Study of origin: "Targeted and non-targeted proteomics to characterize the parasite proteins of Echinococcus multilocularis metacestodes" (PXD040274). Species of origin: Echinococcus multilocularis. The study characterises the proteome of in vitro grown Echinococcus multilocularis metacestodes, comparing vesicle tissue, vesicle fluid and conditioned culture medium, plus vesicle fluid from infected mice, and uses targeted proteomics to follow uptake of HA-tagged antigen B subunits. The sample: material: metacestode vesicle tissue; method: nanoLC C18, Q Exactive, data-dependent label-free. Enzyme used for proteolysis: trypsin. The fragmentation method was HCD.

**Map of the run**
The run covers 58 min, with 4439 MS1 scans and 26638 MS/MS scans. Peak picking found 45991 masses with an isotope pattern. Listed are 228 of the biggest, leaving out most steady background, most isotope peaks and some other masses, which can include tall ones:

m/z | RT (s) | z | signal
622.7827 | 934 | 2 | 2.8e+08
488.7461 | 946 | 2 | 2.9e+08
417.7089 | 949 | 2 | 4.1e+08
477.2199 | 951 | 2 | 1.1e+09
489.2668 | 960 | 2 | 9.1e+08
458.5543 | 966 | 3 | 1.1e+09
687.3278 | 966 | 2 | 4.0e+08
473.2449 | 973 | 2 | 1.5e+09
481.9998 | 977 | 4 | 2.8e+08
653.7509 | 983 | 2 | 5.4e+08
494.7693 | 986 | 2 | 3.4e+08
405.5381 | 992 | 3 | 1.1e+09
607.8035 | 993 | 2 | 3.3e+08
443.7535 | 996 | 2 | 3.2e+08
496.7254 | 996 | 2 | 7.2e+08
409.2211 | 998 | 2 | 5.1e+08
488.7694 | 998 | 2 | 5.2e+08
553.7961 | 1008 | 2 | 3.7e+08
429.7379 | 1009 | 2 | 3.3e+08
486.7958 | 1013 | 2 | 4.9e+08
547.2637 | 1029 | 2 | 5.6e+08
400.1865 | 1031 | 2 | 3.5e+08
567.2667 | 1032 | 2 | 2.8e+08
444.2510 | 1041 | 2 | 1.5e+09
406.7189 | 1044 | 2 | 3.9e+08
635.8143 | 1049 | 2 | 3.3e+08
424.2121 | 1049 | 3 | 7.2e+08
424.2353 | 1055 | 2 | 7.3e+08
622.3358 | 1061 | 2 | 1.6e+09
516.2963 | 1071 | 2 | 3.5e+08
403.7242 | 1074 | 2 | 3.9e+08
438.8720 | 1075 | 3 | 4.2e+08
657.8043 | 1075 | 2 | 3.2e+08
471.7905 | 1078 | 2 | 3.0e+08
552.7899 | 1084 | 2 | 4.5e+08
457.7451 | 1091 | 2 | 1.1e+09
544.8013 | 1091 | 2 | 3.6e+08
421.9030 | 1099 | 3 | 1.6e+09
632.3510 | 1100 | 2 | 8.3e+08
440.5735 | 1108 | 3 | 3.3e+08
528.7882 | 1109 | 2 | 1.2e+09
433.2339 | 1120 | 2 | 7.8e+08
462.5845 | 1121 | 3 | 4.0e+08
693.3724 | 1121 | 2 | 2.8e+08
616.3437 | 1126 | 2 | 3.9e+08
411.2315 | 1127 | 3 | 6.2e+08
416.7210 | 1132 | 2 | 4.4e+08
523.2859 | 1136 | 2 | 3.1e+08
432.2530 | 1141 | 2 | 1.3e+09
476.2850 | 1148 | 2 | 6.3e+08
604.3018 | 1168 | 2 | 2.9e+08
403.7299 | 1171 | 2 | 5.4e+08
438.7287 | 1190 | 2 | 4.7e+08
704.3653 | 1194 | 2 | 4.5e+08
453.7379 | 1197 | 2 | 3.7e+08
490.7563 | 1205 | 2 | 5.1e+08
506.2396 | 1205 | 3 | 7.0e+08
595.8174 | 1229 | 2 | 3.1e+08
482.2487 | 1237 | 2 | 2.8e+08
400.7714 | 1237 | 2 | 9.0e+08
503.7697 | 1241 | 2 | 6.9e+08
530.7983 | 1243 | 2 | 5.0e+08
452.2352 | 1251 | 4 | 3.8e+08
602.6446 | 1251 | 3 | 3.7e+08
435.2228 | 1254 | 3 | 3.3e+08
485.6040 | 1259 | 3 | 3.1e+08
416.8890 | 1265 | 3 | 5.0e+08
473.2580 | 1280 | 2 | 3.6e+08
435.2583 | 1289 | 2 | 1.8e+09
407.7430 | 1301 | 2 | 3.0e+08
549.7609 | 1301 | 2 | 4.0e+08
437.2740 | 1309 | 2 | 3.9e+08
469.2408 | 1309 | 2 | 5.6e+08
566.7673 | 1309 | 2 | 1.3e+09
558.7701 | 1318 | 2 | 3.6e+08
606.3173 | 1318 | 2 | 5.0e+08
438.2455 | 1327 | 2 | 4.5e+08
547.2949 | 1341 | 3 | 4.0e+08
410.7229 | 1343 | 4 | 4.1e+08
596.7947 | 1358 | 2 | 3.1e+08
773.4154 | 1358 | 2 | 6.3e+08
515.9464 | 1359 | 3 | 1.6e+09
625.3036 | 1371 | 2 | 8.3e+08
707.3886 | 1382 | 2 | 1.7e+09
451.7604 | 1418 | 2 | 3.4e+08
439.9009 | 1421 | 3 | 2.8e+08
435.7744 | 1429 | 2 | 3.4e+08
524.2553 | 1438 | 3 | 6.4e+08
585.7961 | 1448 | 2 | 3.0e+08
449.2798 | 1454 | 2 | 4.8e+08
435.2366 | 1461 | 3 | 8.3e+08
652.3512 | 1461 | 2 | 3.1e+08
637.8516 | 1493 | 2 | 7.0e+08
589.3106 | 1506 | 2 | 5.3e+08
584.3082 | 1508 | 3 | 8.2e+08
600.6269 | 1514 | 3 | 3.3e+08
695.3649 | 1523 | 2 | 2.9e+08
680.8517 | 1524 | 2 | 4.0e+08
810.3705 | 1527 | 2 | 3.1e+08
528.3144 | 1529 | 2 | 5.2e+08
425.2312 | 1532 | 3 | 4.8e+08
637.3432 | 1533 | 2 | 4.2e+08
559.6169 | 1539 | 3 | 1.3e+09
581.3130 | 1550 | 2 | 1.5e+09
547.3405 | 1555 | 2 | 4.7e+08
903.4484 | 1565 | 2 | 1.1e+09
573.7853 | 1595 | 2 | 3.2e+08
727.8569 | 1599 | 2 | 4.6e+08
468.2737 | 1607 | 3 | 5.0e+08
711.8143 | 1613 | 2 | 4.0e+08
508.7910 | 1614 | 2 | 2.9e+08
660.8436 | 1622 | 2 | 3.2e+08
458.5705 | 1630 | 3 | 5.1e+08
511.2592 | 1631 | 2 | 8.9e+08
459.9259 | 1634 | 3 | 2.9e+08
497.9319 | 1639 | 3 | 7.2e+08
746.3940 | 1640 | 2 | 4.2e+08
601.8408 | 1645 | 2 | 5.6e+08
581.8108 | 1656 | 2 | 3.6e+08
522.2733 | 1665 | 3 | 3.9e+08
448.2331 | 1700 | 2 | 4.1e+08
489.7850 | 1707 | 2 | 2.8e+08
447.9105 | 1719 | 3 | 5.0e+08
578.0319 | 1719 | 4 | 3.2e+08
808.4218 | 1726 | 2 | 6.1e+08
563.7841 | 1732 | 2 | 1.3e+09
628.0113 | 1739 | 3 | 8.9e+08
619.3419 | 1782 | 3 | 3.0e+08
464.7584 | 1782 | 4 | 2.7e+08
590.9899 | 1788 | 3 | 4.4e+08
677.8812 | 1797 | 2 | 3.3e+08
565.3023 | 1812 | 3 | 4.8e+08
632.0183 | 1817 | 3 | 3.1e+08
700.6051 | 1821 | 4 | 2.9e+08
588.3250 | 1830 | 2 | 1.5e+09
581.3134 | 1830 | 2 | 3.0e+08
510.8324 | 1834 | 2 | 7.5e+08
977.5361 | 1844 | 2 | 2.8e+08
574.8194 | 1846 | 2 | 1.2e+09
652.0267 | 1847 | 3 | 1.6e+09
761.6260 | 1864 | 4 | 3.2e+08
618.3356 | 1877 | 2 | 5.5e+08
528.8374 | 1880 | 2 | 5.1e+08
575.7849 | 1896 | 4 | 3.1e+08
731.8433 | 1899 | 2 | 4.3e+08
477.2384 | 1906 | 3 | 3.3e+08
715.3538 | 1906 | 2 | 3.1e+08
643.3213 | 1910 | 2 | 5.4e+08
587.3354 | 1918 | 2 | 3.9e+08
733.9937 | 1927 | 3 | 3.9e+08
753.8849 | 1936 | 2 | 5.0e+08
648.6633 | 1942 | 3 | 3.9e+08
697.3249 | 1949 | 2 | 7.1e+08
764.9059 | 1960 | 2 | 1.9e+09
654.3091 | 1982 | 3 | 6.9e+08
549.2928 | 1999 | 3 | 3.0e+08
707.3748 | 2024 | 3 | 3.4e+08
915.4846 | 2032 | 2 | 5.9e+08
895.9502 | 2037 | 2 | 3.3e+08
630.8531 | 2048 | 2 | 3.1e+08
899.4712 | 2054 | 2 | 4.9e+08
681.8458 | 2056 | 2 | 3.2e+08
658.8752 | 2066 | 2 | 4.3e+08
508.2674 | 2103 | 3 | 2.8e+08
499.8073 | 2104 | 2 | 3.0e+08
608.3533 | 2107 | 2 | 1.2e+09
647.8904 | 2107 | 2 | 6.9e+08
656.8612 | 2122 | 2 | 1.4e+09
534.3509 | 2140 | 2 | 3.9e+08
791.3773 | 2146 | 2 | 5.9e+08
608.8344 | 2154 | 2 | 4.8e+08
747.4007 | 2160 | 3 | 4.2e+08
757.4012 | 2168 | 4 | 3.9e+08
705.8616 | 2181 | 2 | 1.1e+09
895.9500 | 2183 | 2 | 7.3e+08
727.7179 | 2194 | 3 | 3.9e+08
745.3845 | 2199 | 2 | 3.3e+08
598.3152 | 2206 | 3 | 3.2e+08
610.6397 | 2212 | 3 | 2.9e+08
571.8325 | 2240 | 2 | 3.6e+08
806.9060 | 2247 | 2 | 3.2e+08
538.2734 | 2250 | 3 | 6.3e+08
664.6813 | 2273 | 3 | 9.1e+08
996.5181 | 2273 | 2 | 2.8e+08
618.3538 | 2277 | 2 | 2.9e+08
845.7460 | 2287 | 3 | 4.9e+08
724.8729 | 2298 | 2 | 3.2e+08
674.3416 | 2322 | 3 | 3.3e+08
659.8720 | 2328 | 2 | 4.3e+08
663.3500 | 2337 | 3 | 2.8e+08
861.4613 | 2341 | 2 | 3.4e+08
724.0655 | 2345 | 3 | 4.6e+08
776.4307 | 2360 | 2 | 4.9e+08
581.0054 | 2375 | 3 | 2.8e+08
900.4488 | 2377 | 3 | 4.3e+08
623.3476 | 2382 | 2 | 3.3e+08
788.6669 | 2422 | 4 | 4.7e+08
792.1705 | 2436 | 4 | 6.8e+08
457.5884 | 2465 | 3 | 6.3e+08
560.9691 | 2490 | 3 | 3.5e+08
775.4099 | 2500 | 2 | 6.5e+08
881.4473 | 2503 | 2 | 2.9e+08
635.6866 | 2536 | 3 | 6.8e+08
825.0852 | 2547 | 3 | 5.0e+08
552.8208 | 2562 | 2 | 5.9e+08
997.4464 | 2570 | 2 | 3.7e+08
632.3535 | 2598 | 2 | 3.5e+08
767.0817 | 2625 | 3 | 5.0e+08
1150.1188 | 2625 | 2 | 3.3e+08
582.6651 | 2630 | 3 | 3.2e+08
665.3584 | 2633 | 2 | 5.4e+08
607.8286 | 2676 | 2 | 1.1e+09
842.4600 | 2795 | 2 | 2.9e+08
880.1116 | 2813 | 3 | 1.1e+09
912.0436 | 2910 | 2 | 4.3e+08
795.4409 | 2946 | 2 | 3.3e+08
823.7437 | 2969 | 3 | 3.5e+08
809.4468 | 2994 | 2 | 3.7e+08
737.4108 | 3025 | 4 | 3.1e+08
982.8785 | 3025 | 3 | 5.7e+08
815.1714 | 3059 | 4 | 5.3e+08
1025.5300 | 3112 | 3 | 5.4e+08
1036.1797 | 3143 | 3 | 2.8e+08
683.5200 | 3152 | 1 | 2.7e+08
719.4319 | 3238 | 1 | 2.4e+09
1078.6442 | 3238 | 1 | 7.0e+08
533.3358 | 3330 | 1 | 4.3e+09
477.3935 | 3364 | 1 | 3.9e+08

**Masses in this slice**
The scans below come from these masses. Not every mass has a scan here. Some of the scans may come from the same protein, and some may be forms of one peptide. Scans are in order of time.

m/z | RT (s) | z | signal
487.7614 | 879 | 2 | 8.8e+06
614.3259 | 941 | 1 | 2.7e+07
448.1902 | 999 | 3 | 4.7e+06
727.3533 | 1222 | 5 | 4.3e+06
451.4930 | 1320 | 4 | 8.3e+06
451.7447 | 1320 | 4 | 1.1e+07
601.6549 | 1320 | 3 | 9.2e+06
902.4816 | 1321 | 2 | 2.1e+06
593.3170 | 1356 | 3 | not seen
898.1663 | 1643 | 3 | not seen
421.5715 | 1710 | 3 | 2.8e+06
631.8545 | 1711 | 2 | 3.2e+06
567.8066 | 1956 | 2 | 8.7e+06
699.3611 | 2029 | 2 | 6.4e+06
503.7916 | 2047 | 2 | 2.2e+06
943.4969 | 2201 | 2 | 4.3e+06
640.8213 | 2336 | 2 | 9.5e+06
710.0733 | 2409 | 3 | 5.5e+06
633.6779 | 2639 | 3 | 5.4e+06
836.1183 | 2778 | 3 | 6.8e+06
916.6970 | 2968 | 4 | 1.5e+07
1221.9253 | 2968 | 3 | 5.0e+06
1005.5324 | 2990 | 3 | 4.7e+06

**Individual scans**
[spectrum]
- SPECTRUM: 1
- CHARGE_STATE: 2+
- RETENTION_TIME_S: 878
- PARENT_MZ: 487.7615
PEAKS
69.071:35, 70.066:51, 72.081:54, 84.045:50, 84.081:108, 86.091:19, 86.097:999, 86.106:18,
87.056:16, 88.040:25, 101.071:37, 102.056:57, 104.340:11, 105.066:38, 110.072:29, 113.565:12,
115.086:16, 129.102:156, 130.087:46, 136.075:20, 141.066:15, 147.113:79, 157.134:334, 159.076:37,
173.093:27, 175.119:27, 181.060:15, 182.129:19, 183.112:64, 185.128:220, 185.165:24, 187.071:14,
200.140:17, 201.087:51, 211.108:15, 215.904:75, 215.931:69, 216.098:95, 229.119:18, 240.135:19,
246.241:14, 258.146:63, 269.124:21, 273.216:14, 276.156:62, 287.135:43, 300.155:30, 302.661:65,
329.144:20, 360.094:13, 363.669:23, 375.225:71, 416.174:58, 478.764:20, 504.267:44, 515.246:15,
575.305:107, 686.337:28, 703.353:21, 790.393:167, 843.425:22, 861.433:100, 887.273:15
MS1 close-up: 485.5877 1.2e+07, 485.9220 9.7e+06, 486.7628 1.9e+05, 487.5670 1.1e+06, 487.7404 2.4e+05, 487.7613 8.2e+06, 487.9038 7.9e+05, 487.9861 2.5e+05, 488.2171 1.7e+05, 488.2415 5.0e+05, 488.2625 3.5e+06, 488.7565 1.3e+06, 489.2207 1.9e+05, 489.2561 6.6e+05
Best candidate: IASQAEVEK (near certain)
Peak annotations:
72.081	imm. V
84.045	imm. E-H2O
84.081	imm. K-NH3
86.097	imm. L/I
101.071	imm. Q
102.056	imm. E
129.102	y1-H2O
130.087	y1-NH3
141.066	internal AS-H2O
147.113	y1
157.134	a2
159.076	internal AS
173.093	internal AE-CO
185.128	b2
201.087	internal AE
211.108	internal EV-H2O
216.098	internal SQ
229.119	internal EV
258.146	y2-H2O
269.124	internal ASQ-H2O
276.156	y2
287.135	internal ASQ
300.155	internal AEV
329.144	internal QAE
375.225	y3
478.764	precursor-H2O++
504.267	y4
575.305	y5
686.337	y6-NH3
703.353	y6
790.393	y7
843.425	y8-H2O
861.433	y8

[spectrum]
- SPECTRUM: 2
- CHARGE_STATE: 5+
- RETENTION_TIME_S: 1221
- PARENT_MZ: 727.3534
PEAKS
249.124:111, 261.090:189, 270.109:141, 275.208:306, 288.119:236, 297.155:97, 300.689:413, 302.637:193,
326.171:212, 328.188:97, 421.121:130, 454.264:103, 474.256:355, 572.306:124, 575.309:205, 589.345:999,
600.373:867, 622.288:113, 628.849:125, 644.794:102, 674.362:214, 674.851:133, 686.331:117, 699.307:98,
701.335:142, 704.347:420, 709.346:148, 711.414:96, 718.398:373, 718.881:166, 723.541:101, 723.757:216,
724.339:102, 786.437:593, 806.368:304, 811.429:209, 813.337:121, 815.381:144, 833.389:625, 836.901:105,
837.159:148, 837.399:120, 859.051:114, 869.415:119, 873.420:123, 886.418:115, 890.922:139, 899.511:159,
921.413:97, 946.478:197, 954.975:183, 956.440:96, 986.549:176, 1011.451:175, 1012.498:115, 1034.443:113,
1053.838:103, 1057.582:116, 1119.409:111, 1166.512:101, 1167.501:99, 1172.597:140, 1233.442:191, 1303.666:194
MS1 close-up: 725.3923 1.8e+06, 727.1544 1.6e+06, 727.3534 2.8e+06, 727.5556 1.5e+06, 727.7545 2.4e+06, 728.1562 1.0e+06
Best candidate: none found

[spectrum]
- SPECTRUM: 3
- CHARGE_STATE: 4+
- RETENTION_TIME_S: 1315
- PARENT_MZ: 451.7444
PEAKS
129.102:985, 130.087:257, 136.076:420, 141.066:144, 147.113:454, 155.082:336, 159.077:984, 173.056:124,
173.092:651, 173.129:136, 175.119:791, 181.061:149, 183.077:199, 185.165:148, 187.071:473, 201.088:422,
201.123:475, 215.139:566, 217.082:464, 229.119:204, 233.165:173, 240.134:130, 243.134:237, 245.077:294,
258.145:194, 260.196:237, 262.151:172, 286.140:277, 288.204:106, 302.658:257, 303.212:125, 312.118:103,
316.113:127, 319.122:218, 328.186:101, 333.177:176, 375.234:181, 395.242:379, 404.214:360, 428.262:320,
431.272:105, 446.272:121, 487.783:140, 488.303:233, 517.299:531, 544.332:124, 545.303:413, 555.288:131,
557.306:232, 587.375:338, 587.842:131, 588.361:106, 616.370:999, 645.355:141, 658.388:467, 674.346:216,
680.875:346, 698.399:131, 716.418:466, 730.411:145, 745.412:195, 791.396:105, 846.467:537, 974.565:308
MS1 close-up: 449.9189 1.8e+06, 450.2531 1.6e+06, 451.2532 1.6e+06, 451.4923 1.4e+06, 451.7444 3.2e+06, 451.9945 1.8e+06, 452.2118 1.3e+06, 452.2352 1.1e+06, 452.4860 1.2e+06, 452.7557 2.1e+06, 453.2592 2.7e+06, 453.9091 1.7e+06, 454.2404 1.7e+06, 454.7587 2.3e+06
Best candidate: LEAEADSIKTEAEIKR as its M+1 isotope (near certain)
Peak annotations:
175.119	y1
215.139	a2
243.134	b2
303.212	y2
316.113	internal EAD
487.783	y8++
544.332	y9++
587.842	y10++
616.370	y5
645.355	y11++
680.875	y12++
745.412	y6
846.467	y7
974.565	y8

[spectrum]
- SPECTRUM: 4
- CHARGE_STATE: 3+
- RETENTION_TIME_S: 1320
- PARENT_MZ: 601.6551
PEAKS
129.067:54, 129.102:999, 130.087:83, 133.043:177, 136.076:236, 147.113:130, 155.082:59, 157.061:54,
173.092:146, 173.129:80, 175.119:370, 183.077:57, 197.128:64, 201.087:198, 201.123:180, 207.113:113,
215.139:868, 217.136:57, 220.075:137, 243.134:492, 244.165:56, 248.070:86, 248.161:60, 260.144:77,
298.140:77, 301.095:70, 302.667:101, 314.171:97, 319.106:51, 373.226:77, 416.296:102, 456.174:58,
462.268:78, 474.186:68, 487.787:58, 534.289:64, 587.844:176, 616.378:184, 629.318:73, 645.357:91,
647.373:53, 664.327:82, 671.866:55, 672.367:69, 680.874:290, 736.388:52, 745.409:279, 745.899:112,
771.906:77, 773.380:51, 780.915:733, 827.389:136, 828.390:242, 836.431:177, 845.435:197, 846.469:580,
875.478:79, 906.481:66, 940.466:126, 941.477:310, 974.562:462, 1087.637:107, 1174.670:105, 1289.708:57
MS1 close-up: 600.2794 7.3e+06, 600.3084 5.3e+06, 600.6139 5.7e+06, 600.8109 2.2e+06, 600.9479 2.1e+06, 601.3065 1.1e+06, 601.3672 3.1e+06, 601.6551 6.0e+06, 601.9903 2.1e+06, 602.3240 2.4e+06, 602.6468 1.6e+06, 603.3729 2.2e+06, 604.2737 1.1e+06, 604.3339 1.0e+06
Best candidate: LEAEADSIKTEAEIKR (near certain)
Peak annotations:
173.092	internal EA-CO
173.129	internal SI-CO
175.119	y1
183.077	internal EA-H2O
201.087	internal EA
201.123	internal SI
215.139	a2
243.134	b2
314.171	b3
416.296	y3
487.787	y8++
587.844	y10++
616.378	y5
645.357	y11++
671.866	y12-H2O++
672.367	y12-NH3++
680.874	y12++
736.388	y13-H2O++
771.906	y14-H2O++
780.915	y14++
836.431	y15-H2O++
845.435	y15++
846.469	y7
940.466	b9-NH3
974.562	y8
1087.637	y9
1174.670	y10
1289.708	y11
Another precursor seems to contribute: MKLYSDSLSR (2+), giving b2 260.144, b3 373.226, y4 462.268, y6 664.327, y7 827.389

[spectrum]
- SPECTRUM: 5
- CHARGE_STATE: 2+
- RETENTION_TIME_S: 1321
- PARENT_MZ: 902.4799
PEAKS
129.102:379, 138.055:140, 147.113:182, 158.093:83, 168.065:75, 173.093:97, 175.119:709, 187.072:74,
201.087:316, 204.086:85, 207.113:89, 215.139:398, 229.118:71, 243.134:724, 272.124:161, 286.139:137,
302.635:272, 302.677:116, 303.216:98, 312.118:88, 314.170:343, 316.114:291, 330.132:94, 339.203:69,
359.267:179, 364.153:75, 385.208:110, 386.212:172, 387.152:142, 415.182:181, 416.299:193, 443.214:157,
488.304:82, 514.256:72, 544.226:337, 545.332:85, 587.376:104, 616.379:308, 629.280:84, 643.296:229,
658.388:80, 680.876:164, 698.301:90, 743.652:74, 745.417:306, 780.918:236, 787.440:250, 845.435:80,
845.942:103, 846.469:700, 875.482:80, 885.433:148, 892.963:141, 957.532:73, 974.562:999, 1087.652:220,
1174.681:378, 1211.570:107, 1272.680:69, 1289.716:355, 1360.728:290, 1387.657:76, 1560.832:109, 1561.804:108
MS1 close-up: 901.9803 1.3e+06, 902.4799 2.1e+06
Best candidate: LEAEADSIKTEAEIKR as its M+1 isotope (near certain)
Peak annotations:
158.093	y1-NH3
173.093	internal EA-CO
175.119	y1
187.072	internal AD
201.087	internal EA
215.139	a2
243.134	b2
272.124	internal AEA
303.216	y2
312.118	internal EAE-H2O
314.170	b3
316.114	internal EAD
330.132	internal EAE
387.152	internal AEAD
416.299	y3
443.214	b4
514.256	b5
545.332	y4
616.379	y5
629.280	b6
680.876	y12++
698.301	b7-H2O
745.417	y6
780.918	y14++
845.435	y15++
845.942	y15++ 13C
846.469	y7
892.963	precursor-H2O++
957.532	y8-NH3
974.562	y8
1087.652	y9
1174.681	y10
1272.680	y11-NH3
1289.716	y11
1360.728	y12
1387.657	b13
1560.832	y14

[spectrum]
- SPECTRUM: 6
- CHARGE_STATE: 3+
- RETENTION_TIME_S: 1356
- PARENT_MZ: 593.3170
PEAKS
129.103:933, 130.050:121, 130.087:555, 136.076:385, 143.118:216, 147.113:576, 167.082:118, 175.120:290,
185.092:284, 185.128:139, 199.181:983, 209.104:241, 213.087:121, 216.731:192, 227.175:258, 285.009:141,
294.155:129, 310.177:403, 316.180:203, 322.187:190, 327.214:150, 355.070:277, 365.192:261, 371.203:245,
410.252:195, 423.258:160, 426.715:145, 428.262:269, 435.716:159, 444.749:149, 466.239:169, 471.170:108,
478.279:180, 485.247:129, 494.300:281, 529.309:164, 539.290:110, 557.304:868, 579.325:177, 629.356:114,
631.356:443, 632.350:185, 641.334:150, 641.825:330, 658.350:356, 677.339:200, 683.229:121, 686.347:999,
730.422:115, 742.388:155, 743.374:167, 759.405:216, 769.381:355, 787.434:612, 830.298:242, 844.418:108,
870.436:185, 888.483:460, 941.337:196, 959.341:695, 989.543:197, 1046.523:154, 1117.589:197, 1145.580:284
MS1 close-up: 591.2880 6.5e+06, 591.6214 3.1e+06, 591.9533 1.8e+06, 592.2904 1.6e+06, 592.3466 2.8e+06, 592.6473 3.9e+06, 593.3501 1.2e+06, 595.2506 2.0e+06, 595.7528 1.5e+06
Best candidate: unassigned

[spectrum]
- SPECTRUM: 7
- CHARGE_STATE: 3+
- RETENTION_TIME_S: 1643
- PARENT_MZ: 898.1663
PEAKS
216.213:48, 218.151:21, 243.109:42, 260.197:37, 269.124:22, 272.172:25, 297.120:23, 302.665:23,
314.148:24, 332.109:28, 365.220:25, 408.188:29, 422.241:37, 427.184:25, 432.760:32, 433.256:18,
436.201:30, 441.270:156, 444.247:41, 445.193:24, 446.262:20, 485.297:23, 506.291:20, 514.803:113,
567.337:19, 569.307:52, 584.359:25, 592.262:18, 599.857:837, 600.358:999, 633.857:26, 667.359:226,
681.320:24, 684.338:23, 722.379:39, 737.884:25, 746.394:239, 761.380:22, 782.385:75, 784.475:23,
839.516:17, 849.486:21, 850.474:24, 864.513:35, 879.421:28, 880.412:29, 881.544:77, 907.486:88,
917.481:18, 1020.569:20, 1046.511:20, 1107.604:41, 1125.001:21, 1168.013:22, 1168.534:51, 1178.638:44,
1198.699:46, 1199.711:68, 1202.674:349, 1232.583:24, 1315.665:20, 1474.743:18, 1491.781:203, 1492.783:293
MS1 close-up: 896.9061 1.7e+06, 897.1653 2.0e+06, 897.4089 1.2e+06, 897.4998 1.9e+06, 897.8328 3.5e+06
Best candidate: none found

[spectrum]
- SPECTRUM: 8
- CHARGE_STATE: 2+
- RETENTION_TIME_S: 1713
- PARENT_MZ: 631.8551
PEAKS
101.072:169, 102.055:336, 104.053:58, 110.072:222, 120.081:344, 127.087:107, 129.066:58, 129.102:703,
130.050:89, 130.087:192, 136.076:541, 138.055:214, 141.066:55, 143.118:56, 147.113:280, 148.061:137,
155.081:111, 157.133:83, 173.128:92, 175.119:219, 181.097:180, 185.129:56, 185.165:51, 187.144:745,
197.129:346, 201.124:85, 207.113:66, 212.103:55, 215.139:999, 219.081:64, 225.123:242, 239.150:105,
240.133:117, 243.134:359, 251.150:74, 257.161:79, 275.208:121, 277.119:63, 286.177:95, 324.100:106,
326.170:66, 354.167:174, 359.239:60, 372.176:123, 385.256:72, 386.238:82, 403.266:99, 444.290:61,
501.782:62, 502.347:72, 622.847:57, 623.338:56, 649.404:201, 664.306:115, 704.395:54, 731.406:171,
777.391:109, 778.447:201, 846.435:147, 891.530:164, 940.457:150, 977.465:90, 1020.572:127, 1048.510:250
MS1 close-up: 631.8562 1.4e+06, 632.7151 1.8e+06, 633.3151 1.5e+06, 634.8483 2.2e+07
Best candidate: ELELEFVQKK (near certain)
Peak annotations:
101.072	imm. Q
102.055	a1
120.081	imm. F
129.102	y1-H2O
130.087	y1-NH3
147.113	y1
215.139	a2
225.123	b2-H2O
243.134	b2
275.208	y2
354.167	b3-H2O
372.176	b3
385.256	y3-H2O
386.238	y3-NH3
403.266	y3
501.782	y8-H2O++
622.847	precursor-H2O++
623.338	precursor-NH3++
649.404	y5
778.447	y6
891.530	y7
1020.572	y8

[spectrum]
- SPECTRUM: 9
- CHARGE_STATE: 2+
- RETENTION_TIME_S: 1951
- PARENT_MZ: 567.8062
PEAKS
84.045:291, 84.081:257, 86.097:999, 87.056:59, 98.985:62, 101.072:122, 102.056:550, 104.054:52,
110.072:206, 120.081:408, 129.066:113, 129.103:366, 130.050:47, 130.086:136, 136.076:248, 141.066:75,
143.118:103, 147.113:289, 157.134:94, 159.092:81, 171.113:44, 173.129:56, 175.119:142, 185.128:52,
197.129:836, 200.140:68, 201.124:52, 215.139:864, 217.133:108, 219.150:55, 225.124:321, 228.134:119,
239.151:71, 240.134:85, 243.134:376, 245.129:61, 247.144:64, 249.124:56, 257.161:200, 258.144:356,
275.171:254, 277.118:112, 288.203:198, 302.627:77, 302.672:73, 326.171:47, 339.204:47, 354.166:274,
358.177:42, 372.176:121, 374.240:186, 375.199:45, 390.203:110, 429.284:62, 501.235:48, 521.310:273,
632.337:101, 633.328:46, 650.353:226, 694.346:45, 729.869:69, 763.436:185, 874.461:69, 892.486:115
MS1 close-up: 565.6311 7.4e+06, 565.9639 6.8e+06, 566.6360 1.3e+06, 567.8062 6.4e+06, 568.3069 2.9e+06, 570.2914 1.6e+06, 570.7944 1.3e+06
Relative to scan 8, this peptide measures about 128.10 Da lighter. The peaks in common include scan 8's b2, b3 and y1. Shifted by that mass: scan 8's y3 to 275.171 (y2 here), y5 to 521.310 (y4 here), y6 to 650.353 (y5 here), y7 to 763.436 (y6 here), y8 to 892.486 (y7 here).
Best candidate: ELELEFVQK (near certain)
Peak annotations:
84.045	imm. E-H2O
84.081	imm. K-NH3
86.097	imm. L/I
101.072	imm. Q
102.056	a1
120.081	imm. F
129.103	y1-H2O
130.086	y1-NH3
147.113	y1
200.140	internal VQ-CO
215.139	a2
219.150	internal FV-CO
225.124	b2-H2O
228.134	internal VQ
243.134	b2
247.144	internal FV
249.124	internal EF-CO
257.161	y2-H2O
258.144	y2-NH3
275.171	y2
277.118	internal EF
354.166	b3-H2O
372.176	b3
374.240	y3
390.203	internal LEF
521.310	y4
632.337	y5-H2O
633.328	y5-NH3
650.353	y5
763.436	y6
874.461	y7-H2O
892.486	y7

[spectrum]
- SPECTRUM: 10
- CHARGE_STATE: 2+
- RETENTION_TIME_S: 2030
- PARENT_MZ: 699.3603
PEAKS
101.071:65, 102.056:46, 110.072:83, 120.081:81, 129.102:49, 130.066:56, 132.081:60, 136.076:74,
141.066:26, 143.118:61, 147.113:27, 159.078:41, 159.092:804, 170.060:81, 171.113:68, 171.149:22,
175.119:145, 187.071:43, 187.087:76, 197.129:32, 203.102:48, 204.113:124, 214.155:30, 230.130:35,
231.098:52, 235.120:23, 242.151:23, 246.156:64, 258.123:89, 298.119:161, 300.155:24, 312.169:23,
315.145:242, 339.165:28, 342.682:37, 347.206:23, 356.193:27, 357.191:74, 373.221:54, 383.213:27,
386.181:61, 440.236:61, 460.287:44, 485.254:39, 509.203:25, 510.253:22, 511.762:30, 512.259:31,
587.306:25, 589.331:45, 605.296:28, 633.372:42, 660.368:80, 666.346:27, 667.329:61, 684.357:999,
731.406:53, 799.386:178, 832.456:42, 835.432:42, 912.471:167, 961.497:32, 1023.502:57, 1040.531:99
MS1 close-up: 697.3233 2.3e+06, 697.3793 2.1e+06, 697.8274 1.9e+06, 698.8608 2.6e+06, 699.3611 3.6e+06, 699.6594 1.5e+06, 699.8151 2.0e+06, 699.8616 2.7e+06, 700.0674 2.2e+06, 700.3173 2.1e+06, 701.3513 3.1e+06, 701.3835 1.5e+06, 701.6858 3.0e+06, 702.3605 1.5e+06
Best candidate: VAWQIDPFGHAR as its M+1 isotope (very likely)
Peak annotations:
101.071	imm. Q
110.072	imm. H
120.081	imm. F
143.118	a2
159.092	imm. W
171.113	b2
175.119	y1
214.155	internal QI-CO
230.130	internal AW-CO
242.151	internal QI
246.156	y2
258.123	internal AW
315.145	internal WQ
342.682	y6++
357.191	b3
383.213	y3
386.181	internal AWQ
440.236	y4
485.254	b4
511.762	y9-H2O++
512.259	y9-NH3++
587.306	y5
605.296	y10-NH3++
667.329	y6-NH3
684.357	y6
799.386	y7
912.471	y8
1023.502	y9-NH3
1040.531	y9
Another precursor seems to contribute: TESSDGATGSLEETAAEITAR (3+), giving b2 231.098, y3 347.206, y4 460.287, y5 589.331, y6 660.368, y7 731.406, y8 832.456, y9 961.497

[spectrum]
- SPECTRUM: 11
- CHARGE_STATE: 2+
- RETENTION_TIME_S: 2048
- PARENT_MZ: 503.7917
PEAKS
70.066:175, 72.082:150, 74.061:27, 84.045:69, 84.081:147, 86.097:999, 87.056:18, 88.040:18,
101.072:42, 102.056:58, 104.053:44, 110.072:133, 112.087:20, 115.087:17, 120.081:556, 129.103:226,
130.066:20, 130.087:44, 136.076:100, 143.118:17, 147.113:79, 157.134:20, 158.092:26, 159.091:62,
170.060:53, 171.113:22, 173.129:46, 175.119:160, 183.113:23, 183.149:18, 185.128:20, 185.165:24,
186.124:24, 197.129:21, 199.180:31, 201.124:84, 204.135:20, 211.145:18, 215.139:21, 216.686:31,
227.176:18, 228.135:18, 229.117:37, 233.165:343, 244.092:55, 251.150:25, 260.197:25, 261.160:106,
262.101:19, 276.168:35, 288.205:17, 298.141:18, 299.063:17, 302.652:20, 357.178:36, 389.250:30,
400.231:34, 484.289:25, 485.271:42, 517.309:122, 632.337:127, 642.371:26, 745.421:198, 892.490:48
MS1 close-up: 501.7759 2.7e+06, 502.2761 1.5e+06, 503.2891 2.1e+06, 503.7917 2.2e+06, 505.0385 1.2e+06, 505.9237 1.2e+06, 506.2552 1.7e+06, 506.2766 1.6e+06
Best candidate: LFLDQLTR as its M+1 isotope (very likely)
Peak annotations:
74.061	imm. T
84.045	imm. Q-NH3
86.097	imm. L/I
88.040	imm. D
101.072	imm. Q
112.087	imm. R-NH3
120.081	imm. F
158.092	y1-NH3
175.119	y1
197.129	internal LT-H2O
201.124	internal LD-CO
215.139	internal LT
229.117	internal LD
233.165	a2
244.092	internal DQ
261.160	b2
276.168	y2
357.178	internal LDQ
389.250	y3
517.309	y4
632.337	y5
745.421	y6
892.490	y7

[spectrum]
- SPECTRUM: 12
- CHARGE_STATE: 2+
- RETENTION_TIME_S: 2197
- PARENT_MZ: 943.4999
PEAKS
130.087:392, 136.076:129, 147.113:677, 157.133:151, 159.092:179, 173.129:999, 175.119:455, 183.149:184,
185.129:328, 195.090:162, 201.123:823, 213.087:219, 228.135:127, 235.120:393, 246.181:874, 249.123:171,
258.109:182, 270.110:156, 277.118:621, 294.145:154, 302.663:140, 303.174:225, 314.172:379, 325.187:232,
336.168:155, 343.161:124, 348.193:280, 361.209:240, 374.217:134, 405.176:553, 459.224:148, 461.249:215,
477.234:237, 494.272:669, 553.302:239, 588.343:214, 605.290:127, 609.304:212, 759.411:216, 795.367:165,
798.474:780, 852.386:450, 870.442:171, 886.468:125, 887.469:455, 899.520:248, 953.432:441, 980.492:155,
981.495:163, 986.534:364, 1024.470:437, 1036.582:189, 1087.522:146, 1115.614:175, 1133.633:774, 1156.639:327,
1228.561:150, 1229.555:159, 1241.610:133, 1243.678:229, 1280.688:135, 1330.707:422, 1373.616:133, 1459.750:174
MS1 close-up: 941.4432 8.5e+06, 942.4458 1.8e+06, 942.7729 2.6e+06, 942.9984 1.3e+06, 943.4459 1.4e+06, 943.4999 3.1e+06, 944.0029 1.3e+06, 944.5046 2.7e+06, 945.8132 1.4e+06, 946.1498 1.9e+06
Best candidate: LAELESSGLVQNALSAGAR (near certain)
Peak annotations:
157.133	a2
175.119	y1
185.129	b2
303.174	y3
314.172	b3
374.217	y4
461.249	y5
759.411	y8
870.442	y9-NH3
887.469	y9
986.534	y10
1156.639	y12
1243.678	y13
1330.707	y14
1459.750	y15
Another precursor seems to contribute: TVFEQFPHTPINIDVK (2+), giving y1 147.113, b2 201.123, y2 246.181, b3 348.193, y3 361.209, b4 477.234, b5 605.290, y7 798.474, y8 899.520, y9 1036.582, b9 1087.522, y10 1133.633

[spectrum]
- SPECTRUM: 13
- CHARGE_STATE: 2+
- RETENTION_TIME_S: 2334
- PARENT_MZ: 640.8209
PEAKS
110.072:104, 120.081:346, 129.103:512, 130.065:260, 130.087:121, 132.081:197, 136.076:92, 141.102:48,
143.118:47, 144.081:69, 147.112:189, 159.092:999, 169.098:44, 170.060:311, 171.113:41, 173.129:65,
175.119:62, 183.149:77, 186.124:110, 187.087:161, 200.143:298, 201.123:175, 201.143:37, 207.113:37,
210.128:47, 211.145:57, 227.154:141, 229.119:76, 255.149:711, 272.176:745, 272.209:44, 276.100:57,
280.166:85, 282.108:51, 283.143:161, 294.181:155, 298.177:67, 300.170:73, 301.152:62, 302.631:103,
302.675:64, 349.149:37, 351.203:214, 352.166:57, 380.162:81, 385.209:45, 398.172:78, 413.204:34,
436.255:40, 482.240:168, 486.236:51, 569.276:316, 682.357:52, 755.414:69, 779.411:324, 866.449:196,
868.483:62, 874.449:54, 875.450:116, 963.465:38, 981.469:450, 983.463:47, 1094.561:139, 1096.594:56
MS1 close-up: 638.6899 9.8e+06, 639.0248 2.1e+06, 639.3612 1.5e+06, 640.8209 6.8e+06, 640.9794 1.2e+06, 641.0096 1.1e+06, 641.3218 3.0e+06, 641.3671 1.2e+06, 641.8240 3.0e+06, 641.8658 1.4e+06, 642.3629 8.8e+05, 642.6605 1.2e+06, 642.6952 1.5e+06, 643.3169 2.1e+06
Best candidate: WLDSPISMGFK (near certain)
Peak annotations:
120.081	imm. F
129.103	y1-H2O
130.087	y1-NH3
147.112	y1
159.092	imm. W
173.129	internal IS-CO
183.149	internal PI-CO
201.123	internal IS
211.145	internal PI
229.119	internal LD
272.176	a2
276.100	internal SMG
280.166	internal SPI-H2O
294.181	y2
298.177	internal SPI
300.170	b2
351.203	y3
385.209	internal SPIS
413.204	internal LDSP
482.240	y4
486.236	internal PISMG
569.276	y5
682.357	y6
779.411	y7
866.449	y8
963.465	y9-H2O
981.469	y9
1094.561	y10

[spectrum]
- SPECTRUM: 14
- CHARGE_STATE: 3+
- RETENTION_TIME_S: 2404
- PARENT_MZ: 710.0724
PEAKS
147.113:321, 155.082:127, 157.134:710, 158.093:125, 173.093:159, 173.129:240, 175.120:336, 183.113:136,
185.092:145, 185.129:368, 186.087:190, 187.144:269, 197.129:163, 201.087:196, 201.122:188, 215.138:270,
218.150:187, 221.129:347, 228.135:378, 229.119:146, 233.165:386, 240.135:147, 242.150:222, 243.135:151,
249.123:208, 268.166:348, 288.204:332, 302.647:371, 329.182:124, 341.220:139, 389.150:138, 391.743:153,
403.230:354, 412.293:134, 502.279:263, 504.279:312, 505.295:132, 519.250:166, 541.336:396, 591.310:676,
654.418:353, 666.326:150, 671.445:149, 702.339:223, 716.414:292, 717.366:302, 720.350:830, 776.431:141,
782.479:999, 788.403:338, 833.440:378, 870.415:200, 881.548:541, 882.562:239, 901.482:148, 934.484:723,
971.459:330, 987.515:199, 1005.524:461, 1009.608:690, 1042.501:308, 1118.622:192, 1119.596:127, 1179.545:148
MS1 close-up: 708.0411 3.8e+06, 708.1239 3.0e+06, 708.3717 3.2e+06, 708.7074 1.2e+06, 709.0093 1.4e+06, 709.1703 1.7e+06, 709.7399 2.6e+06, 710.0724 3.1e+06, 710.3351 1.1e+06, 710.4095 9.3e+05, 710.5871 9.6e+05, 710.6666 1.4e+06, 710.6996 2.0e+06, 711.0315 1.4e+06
Best candidate: KGLLELQVQLATLESTGQAK as its M+1 isotope (near certain)
Peak annotations:
147.113	y1
155.082	internal AT-H2O
157.134	internal LA-CO
158.093	internal GQ-CO
173.093	internal AT
185.129	internal LA
186.087	internal GQ
187.144	internal TL-CO
197.129	internal TL-H2O
201.122	y2-NH3
215.138	internal TL
218.150	y2
228.135	internal QV
242.150	internal LQ
243.135	internal LE
329.182	y3-NH3
341.220	internal LQV
391.743	b7++
403.230	y4
412.293	b4
504.279	y5
541.336	b5
591.310	y6
654.418	b6
702.339	y7-H2O
720.350	y7
782.479	b7
833.440	y8
881.548	b8
934.484	y9
987.515	y10-H2O
1005.524	y10
1009.608	b9

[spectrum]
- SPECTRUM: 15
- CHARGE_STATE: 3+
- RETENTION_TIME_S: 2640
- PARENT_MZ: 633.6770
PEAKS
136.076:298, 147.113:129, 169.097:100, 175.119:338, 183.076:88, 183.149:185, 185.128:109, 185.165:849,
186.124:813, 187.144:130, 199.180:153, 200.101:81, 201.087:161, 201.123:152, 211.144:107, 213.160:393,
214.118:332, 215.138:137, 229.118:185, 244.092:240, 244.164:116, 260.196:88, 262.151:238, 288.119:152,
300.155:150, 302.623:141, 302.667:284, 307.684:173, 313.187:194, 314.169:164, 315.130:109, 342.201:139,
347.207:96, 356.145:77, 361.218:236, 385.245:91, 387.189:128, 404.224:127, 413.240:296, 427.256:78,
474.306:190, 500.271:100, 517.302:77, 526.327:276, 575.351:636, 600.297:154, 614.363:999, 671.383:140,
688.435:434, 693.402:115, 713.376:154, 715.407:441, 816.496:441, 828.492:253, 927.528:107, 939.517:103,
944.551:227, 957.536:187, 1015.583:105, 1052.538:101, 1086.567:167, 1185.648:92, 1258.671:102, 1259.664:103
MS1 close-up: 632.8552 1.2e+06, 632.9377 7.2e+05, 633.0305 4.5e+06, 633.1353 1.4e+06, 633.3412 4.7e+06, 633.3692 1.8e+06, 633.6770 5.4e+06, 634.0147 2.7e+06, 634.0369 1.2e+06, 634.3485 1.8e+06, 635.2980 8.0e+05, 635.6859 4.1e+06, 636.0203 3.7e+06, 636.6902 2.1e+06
Best candidate: NVVTDAIVEELTPIQTR as its M+1 isotope (very likely)
Peak annotations:
175.119	y1
186.124	a2
214.118	b2
288.119	internal TDA
300.155	internal DAI
307.684	y5++
313.187	b3
342.201	internal IVE
387.189	internal VTDA
404.224	y3
413.240	internal AIVE
600.297	b6
614.363	y5
713.376	b7
715.407	y6
828.492	y7
939.517	y8-H2O
957.536	y8
1086.567	y9
1185.648	y10

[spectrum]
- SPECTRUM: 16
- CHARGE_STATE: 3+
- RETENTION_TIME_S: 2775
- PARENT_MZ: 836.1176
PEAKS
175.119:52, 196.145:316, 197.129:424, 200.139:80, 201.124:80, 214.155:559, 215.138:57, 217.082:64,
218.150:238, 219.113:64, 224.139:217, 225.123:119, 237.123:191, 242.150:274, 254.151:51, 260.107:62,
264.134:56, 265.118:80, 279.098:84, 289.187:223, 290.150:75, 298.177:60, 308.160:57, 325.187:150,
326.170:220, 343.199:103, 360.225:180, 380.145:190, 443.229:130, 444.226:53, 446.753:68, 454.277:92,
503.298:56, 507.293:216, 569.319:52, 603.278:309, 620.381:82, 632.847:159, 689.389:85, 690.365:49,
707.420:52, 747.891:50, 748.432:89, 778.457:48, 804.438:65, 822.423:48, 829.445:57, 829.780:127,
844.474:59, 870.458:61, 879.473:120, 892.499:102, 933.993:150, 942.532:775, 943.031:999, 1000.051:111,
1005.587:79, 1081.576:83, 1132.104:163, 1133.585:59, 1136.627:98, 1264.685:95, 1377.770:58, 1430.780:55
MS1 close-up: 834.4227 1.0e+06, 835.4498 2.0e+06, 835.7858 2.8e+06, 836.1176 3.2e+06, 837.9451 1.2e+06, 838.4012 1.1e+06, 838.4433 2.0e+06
Best candidate: QLTYDPVTRPGVANLMQIFAAAK as its M+2 isotope (near certain)
Peak annotations:
197.129	internal PV
200.139	y2-H2O
201.124	y2-NH3
214.155	a2
215.138	internal LT
218.150	y2
219.113	internal FA
224.139	b2-H2O
225.123	b2-NH3
237.123	internal TY-CO
242.150	b2
254.151	y5++
260.107	internal MQ
265.118	internal TY
279.098	internal YD
289.187	y3
290.150	internal FAA
298.177	internal PVT
325.187	b3-H2O
326.170	b3-NH3
343.199	b3
360.225	y4
380.145	internal TYD
454.277	internal PVTR
507.293	y5
603.278	b5-H2O
620.381	y6
747.891	b14-H2O++
748.432	y7
804.438	b15-H2O++
829.445	precursor-H2O+++
829.780	precursor-NH3+++
844.474	y16++
879.473	y8
942.532	y18++
943.031	y18++ 13C
1000.051	y19++
1081.576	y20++
1132.104	y21++
1430.780	y14

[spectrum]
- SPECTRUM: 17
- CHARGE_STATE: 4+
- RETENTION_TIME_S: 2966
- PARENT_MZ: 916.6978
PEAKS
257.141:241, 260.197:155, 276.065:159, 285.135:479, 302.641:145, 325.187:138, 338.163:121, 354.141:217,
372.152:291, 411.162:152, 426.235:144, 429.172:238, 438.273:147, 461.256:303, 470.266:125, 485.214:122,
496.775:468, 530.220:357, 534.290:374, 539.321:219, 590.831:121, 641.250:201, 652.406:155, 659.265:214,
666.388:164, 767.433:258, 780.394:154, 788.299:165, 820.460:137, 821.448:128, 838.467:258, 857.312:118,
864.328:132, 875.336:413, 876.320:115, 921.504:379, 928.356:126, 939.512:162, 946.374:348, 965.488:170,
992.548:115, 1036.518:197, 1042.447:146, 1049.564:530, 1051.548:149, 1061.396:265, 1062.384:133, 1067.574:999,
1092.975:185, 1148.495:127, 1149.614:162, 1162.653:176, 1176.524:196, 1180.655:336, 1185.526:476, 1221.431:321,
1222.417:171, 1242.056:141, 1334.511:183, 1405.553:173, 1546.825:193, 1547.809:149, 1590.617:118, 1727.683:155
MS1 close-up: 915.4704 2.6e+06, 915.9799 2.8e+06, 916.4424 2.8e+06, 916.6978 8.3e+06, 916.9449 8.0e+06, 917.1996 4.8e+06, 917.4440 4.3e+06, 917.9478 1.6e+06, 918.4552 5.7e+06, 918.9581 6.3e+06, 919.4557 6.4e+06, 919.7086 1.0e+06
Best candidate: TPINLLDATAGLIGQTSGIVHNAALC[+57.0215]DASEETGHTD as its M+1 isotope (near certain)
Peak annotations:
276.065	internal C[+57.0215]D
325.187	internal PIN
354.141	y3-H2O
372.152	y3
411.162	y4-H2O
426.235	b4
429.172	y4
438.273	internal PINL
530.220	y5
539.321	b5
641.250	y6-H2O
652.406	b6
659.265	y6
767.433	b7
788.299	y7
820.460	b8-H2O
821.448	b8-NH3
838.467	b8
875.336	y8
921.504	b9-H2O
928.356	y9-H2O
939.512	b9
946.374	y9
992.548	b10-H2O
1042.447	y20++
1049.564	b11-H2O
1061.396	y10
1067.574	b11
1092.975	y21++
1148.495	y22-NH3++
1162.653	b12-H2O
1180.655	b12
1185.526	y23++
1221.431	y11
1242.056	y24++
1334.511	y12
1405.553	y13
1590.617	y15
1727.683	y16

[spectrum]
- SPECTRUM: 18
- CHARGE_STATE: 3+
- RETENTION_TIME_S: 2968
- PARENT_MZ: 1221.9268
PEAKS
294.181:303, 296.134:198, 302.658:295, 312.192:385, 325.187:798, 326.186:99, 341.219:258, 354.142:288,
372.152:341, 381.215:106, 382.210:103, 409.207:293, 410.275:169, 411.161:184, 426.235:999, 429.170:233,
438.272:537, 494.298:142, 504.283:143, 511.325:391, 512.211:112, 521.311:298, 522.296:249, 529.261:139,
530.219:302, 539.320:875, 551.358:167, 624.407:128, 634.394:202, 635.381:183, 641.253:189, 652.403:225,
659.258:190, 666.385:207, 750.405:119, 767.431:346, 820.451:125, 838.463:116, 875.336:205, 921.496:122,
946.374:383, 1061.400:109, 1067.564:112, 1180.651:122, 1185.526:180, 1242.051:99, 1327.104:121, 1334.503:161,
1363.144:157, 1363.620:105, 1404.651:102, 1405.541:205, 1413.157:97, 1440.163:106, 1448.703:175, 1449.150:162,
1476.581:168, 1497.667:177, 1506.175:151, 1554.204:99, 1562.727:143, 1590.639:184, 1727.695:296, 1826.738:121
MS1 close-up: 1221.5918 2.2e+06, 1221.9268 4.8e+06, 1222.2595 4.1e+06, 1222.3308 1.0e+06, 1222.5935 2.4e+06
Best candidate: TPINLLDATAGLIGQTSGIVHNAALC[+57.0215]DASEETGHTD as its M+1 isotope (near certain)
Peak annotations:
294.181	b3-H2O
296.134	internal TGH
312.192	b3
325.187	internal PIN
341.219	internal INL
354.142	y3-H2O
372.152	y3
409.207	b4-NH3
411.161	y4-H2O
426.235	b4
429.170	y4
438.272	internal PINL
511.325	a5
512.211	y5-H2O
521.311	b5-H2O
522.296	b5-NH3
530.219	y5
539.320	b5
551.358	internal PINLL
624.407	a6
634.394	b6-H2O
635.381	b6-NH3
641.253	y6-H2O
652.403	b6
659.258	y6
666.385	internal PINLLD
750.405	b7-NH3
767.431	b7
820.451	b8-H2O
838.463	b8
875.336	y8
921.496	b9-H2O
946.374	y9
1061.400	y10
1067.564	b11
1180.651	b12
1185.526	y23++
1242.051	y24++
1327.104	y26++
1334.503	y12
1404.651	y28-NH3++
1405.541	y13
1413.157	y28++
1440.163	y29-NH3++
1476.581	y14
1497.667	y30-NH3++
1506.175	y30++
1554.204	y31-NH3++
1562.727	y31++
1590.639	y15
1727.695	y16
1826.738	y17

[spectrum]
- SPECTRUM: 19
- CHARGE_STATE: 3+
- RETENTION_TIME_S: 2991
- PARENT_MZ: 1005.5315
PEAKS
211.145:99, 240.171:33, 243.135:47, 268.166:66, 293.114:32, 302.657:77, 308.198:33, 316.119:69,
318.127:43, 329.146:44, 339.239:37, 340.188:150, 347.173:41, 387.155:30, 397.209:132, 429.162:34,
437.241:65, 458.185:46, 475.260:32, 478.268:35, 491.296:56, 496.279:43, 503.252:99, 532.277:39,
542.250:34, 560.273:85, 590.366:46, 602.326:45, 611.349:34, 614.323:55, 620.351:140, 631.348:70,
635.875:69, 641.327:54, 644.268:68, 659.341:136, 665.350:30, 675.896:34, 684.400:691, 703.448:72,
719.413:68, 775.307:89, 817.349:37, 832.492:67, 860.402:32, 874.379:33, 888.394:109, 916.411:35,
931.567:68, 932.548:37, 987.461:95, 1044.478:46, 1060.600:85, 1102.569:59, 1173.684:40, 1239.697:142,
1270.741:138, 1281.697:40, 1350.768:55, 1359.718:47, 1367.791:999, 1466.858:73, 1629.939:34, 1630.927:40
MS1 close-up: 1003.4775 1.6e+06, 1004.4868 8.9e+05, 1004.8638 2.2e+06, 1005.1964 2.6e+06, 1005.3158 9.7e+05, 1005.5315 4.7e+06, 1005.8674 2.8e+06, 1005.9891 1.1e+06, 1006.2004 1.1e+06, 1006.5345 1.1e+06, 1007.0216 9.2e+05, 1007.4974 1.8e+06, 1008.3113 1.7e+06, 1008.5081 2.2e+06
Best candidate: unidentified

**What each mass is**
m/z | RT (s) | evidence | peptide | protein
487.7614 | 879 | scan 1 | IASQAEVEK | Major vault protein (M5A7J4)
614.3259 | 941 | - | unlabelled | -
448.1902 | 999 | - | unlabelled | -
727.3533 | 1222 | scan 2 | unlabelled | -
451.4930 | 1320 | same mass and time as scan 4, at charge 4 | LEAEADSIKTEAEIKR | Major vault protein (M5A7J4)
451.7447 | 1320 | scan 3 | LEAEADSIKTEAEIKR as its M+1 isotope | Major vault protein (M5A7J4)
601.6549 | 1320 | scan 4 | LEAEADSIKTEAEIKR | Major vault protein (M5A7J4)
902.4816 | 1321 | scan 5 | LEAEADSIKTEAEIKR as its M+1 isotope | Major vault protein (M5A7J4)
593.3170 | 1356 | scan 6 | unlabelled | -
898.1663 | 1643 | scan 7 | unlabelled | -
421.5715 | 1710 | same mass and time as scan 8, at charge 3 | ELELEFVQKK | Major vault protein (M5A7J4)
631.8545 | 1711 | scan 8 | ELELEFVQKK | Major vault protein (M5A7J4)
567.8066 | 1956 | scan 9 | ELELEFVQK | Major vault protein (M5A7J4)
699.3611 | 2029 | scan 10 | VAWQIDPFGHAR as its M+1 isotope | Alpha-mannosidase (A0A068Y4U0)
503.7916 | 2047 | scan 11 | LFLDQLTR as its M+1 isotope | -
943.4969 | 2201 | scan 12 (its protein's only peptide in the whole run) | LAELESSGLVQNALSAGAR | tryptophan--tRNA ligase (A0A068YCJ1) (rests on one peptide)
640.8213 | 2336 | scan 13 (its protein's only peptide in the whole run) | WLDSPISMGFK | ATPase H transporting lysosomal accessory (A0A068Y055) (rests on one peptide)
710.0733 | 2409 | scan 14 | KGLLELQVQLATLESTGQAK as its M+1 isotope | Major vault protein (M5A7J4)
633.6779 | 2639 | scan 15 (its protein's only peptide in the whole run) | NVVTDAIVEELTPIQTR as its M+1 isotope | tryptophan--tRNA ligase (A0A068YCJ1) (rests on one peptide)
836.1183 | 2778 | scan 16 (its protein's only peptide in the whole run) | QLTYDPVTRPGVANLMQIFAAAK as its M+2 isotope | tryptophan--tRNA ligase (A0A068YCJ1) (rests on one peptide)
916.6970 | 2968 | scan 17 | TPINLLDATAGLIGQTSGIVHNAALC[+57.0215]DASEETGHTD as its M+1 isotope | Major vault protein (M5A7J4)
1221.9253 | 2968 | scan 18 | TPINLLDATAGLIGQTSGIVHNAALC[+57.0215]DASEETGHTD as its M+1 isotope | Major vault protein (M5A7J4)
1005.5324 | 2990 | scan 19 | unlabelled | -

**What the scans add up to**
- Scans 1, 3, 4, 5, 8, 9, 14, 17 and 18: 6 peptides of Major vault protein (EmuJ_000142500, M5A7J4). These scans cover residues 701-720, 732-740, 743-758, 764-773 and 834-869 of its 869 residues.
- Scans 12, 15 and 16: 3 peptides of tryptophan--tRNA ligase (EmuJ_000759100, A0A068YCJ1). These scans cover residues 274-296 and 317-352 of its 374 residues.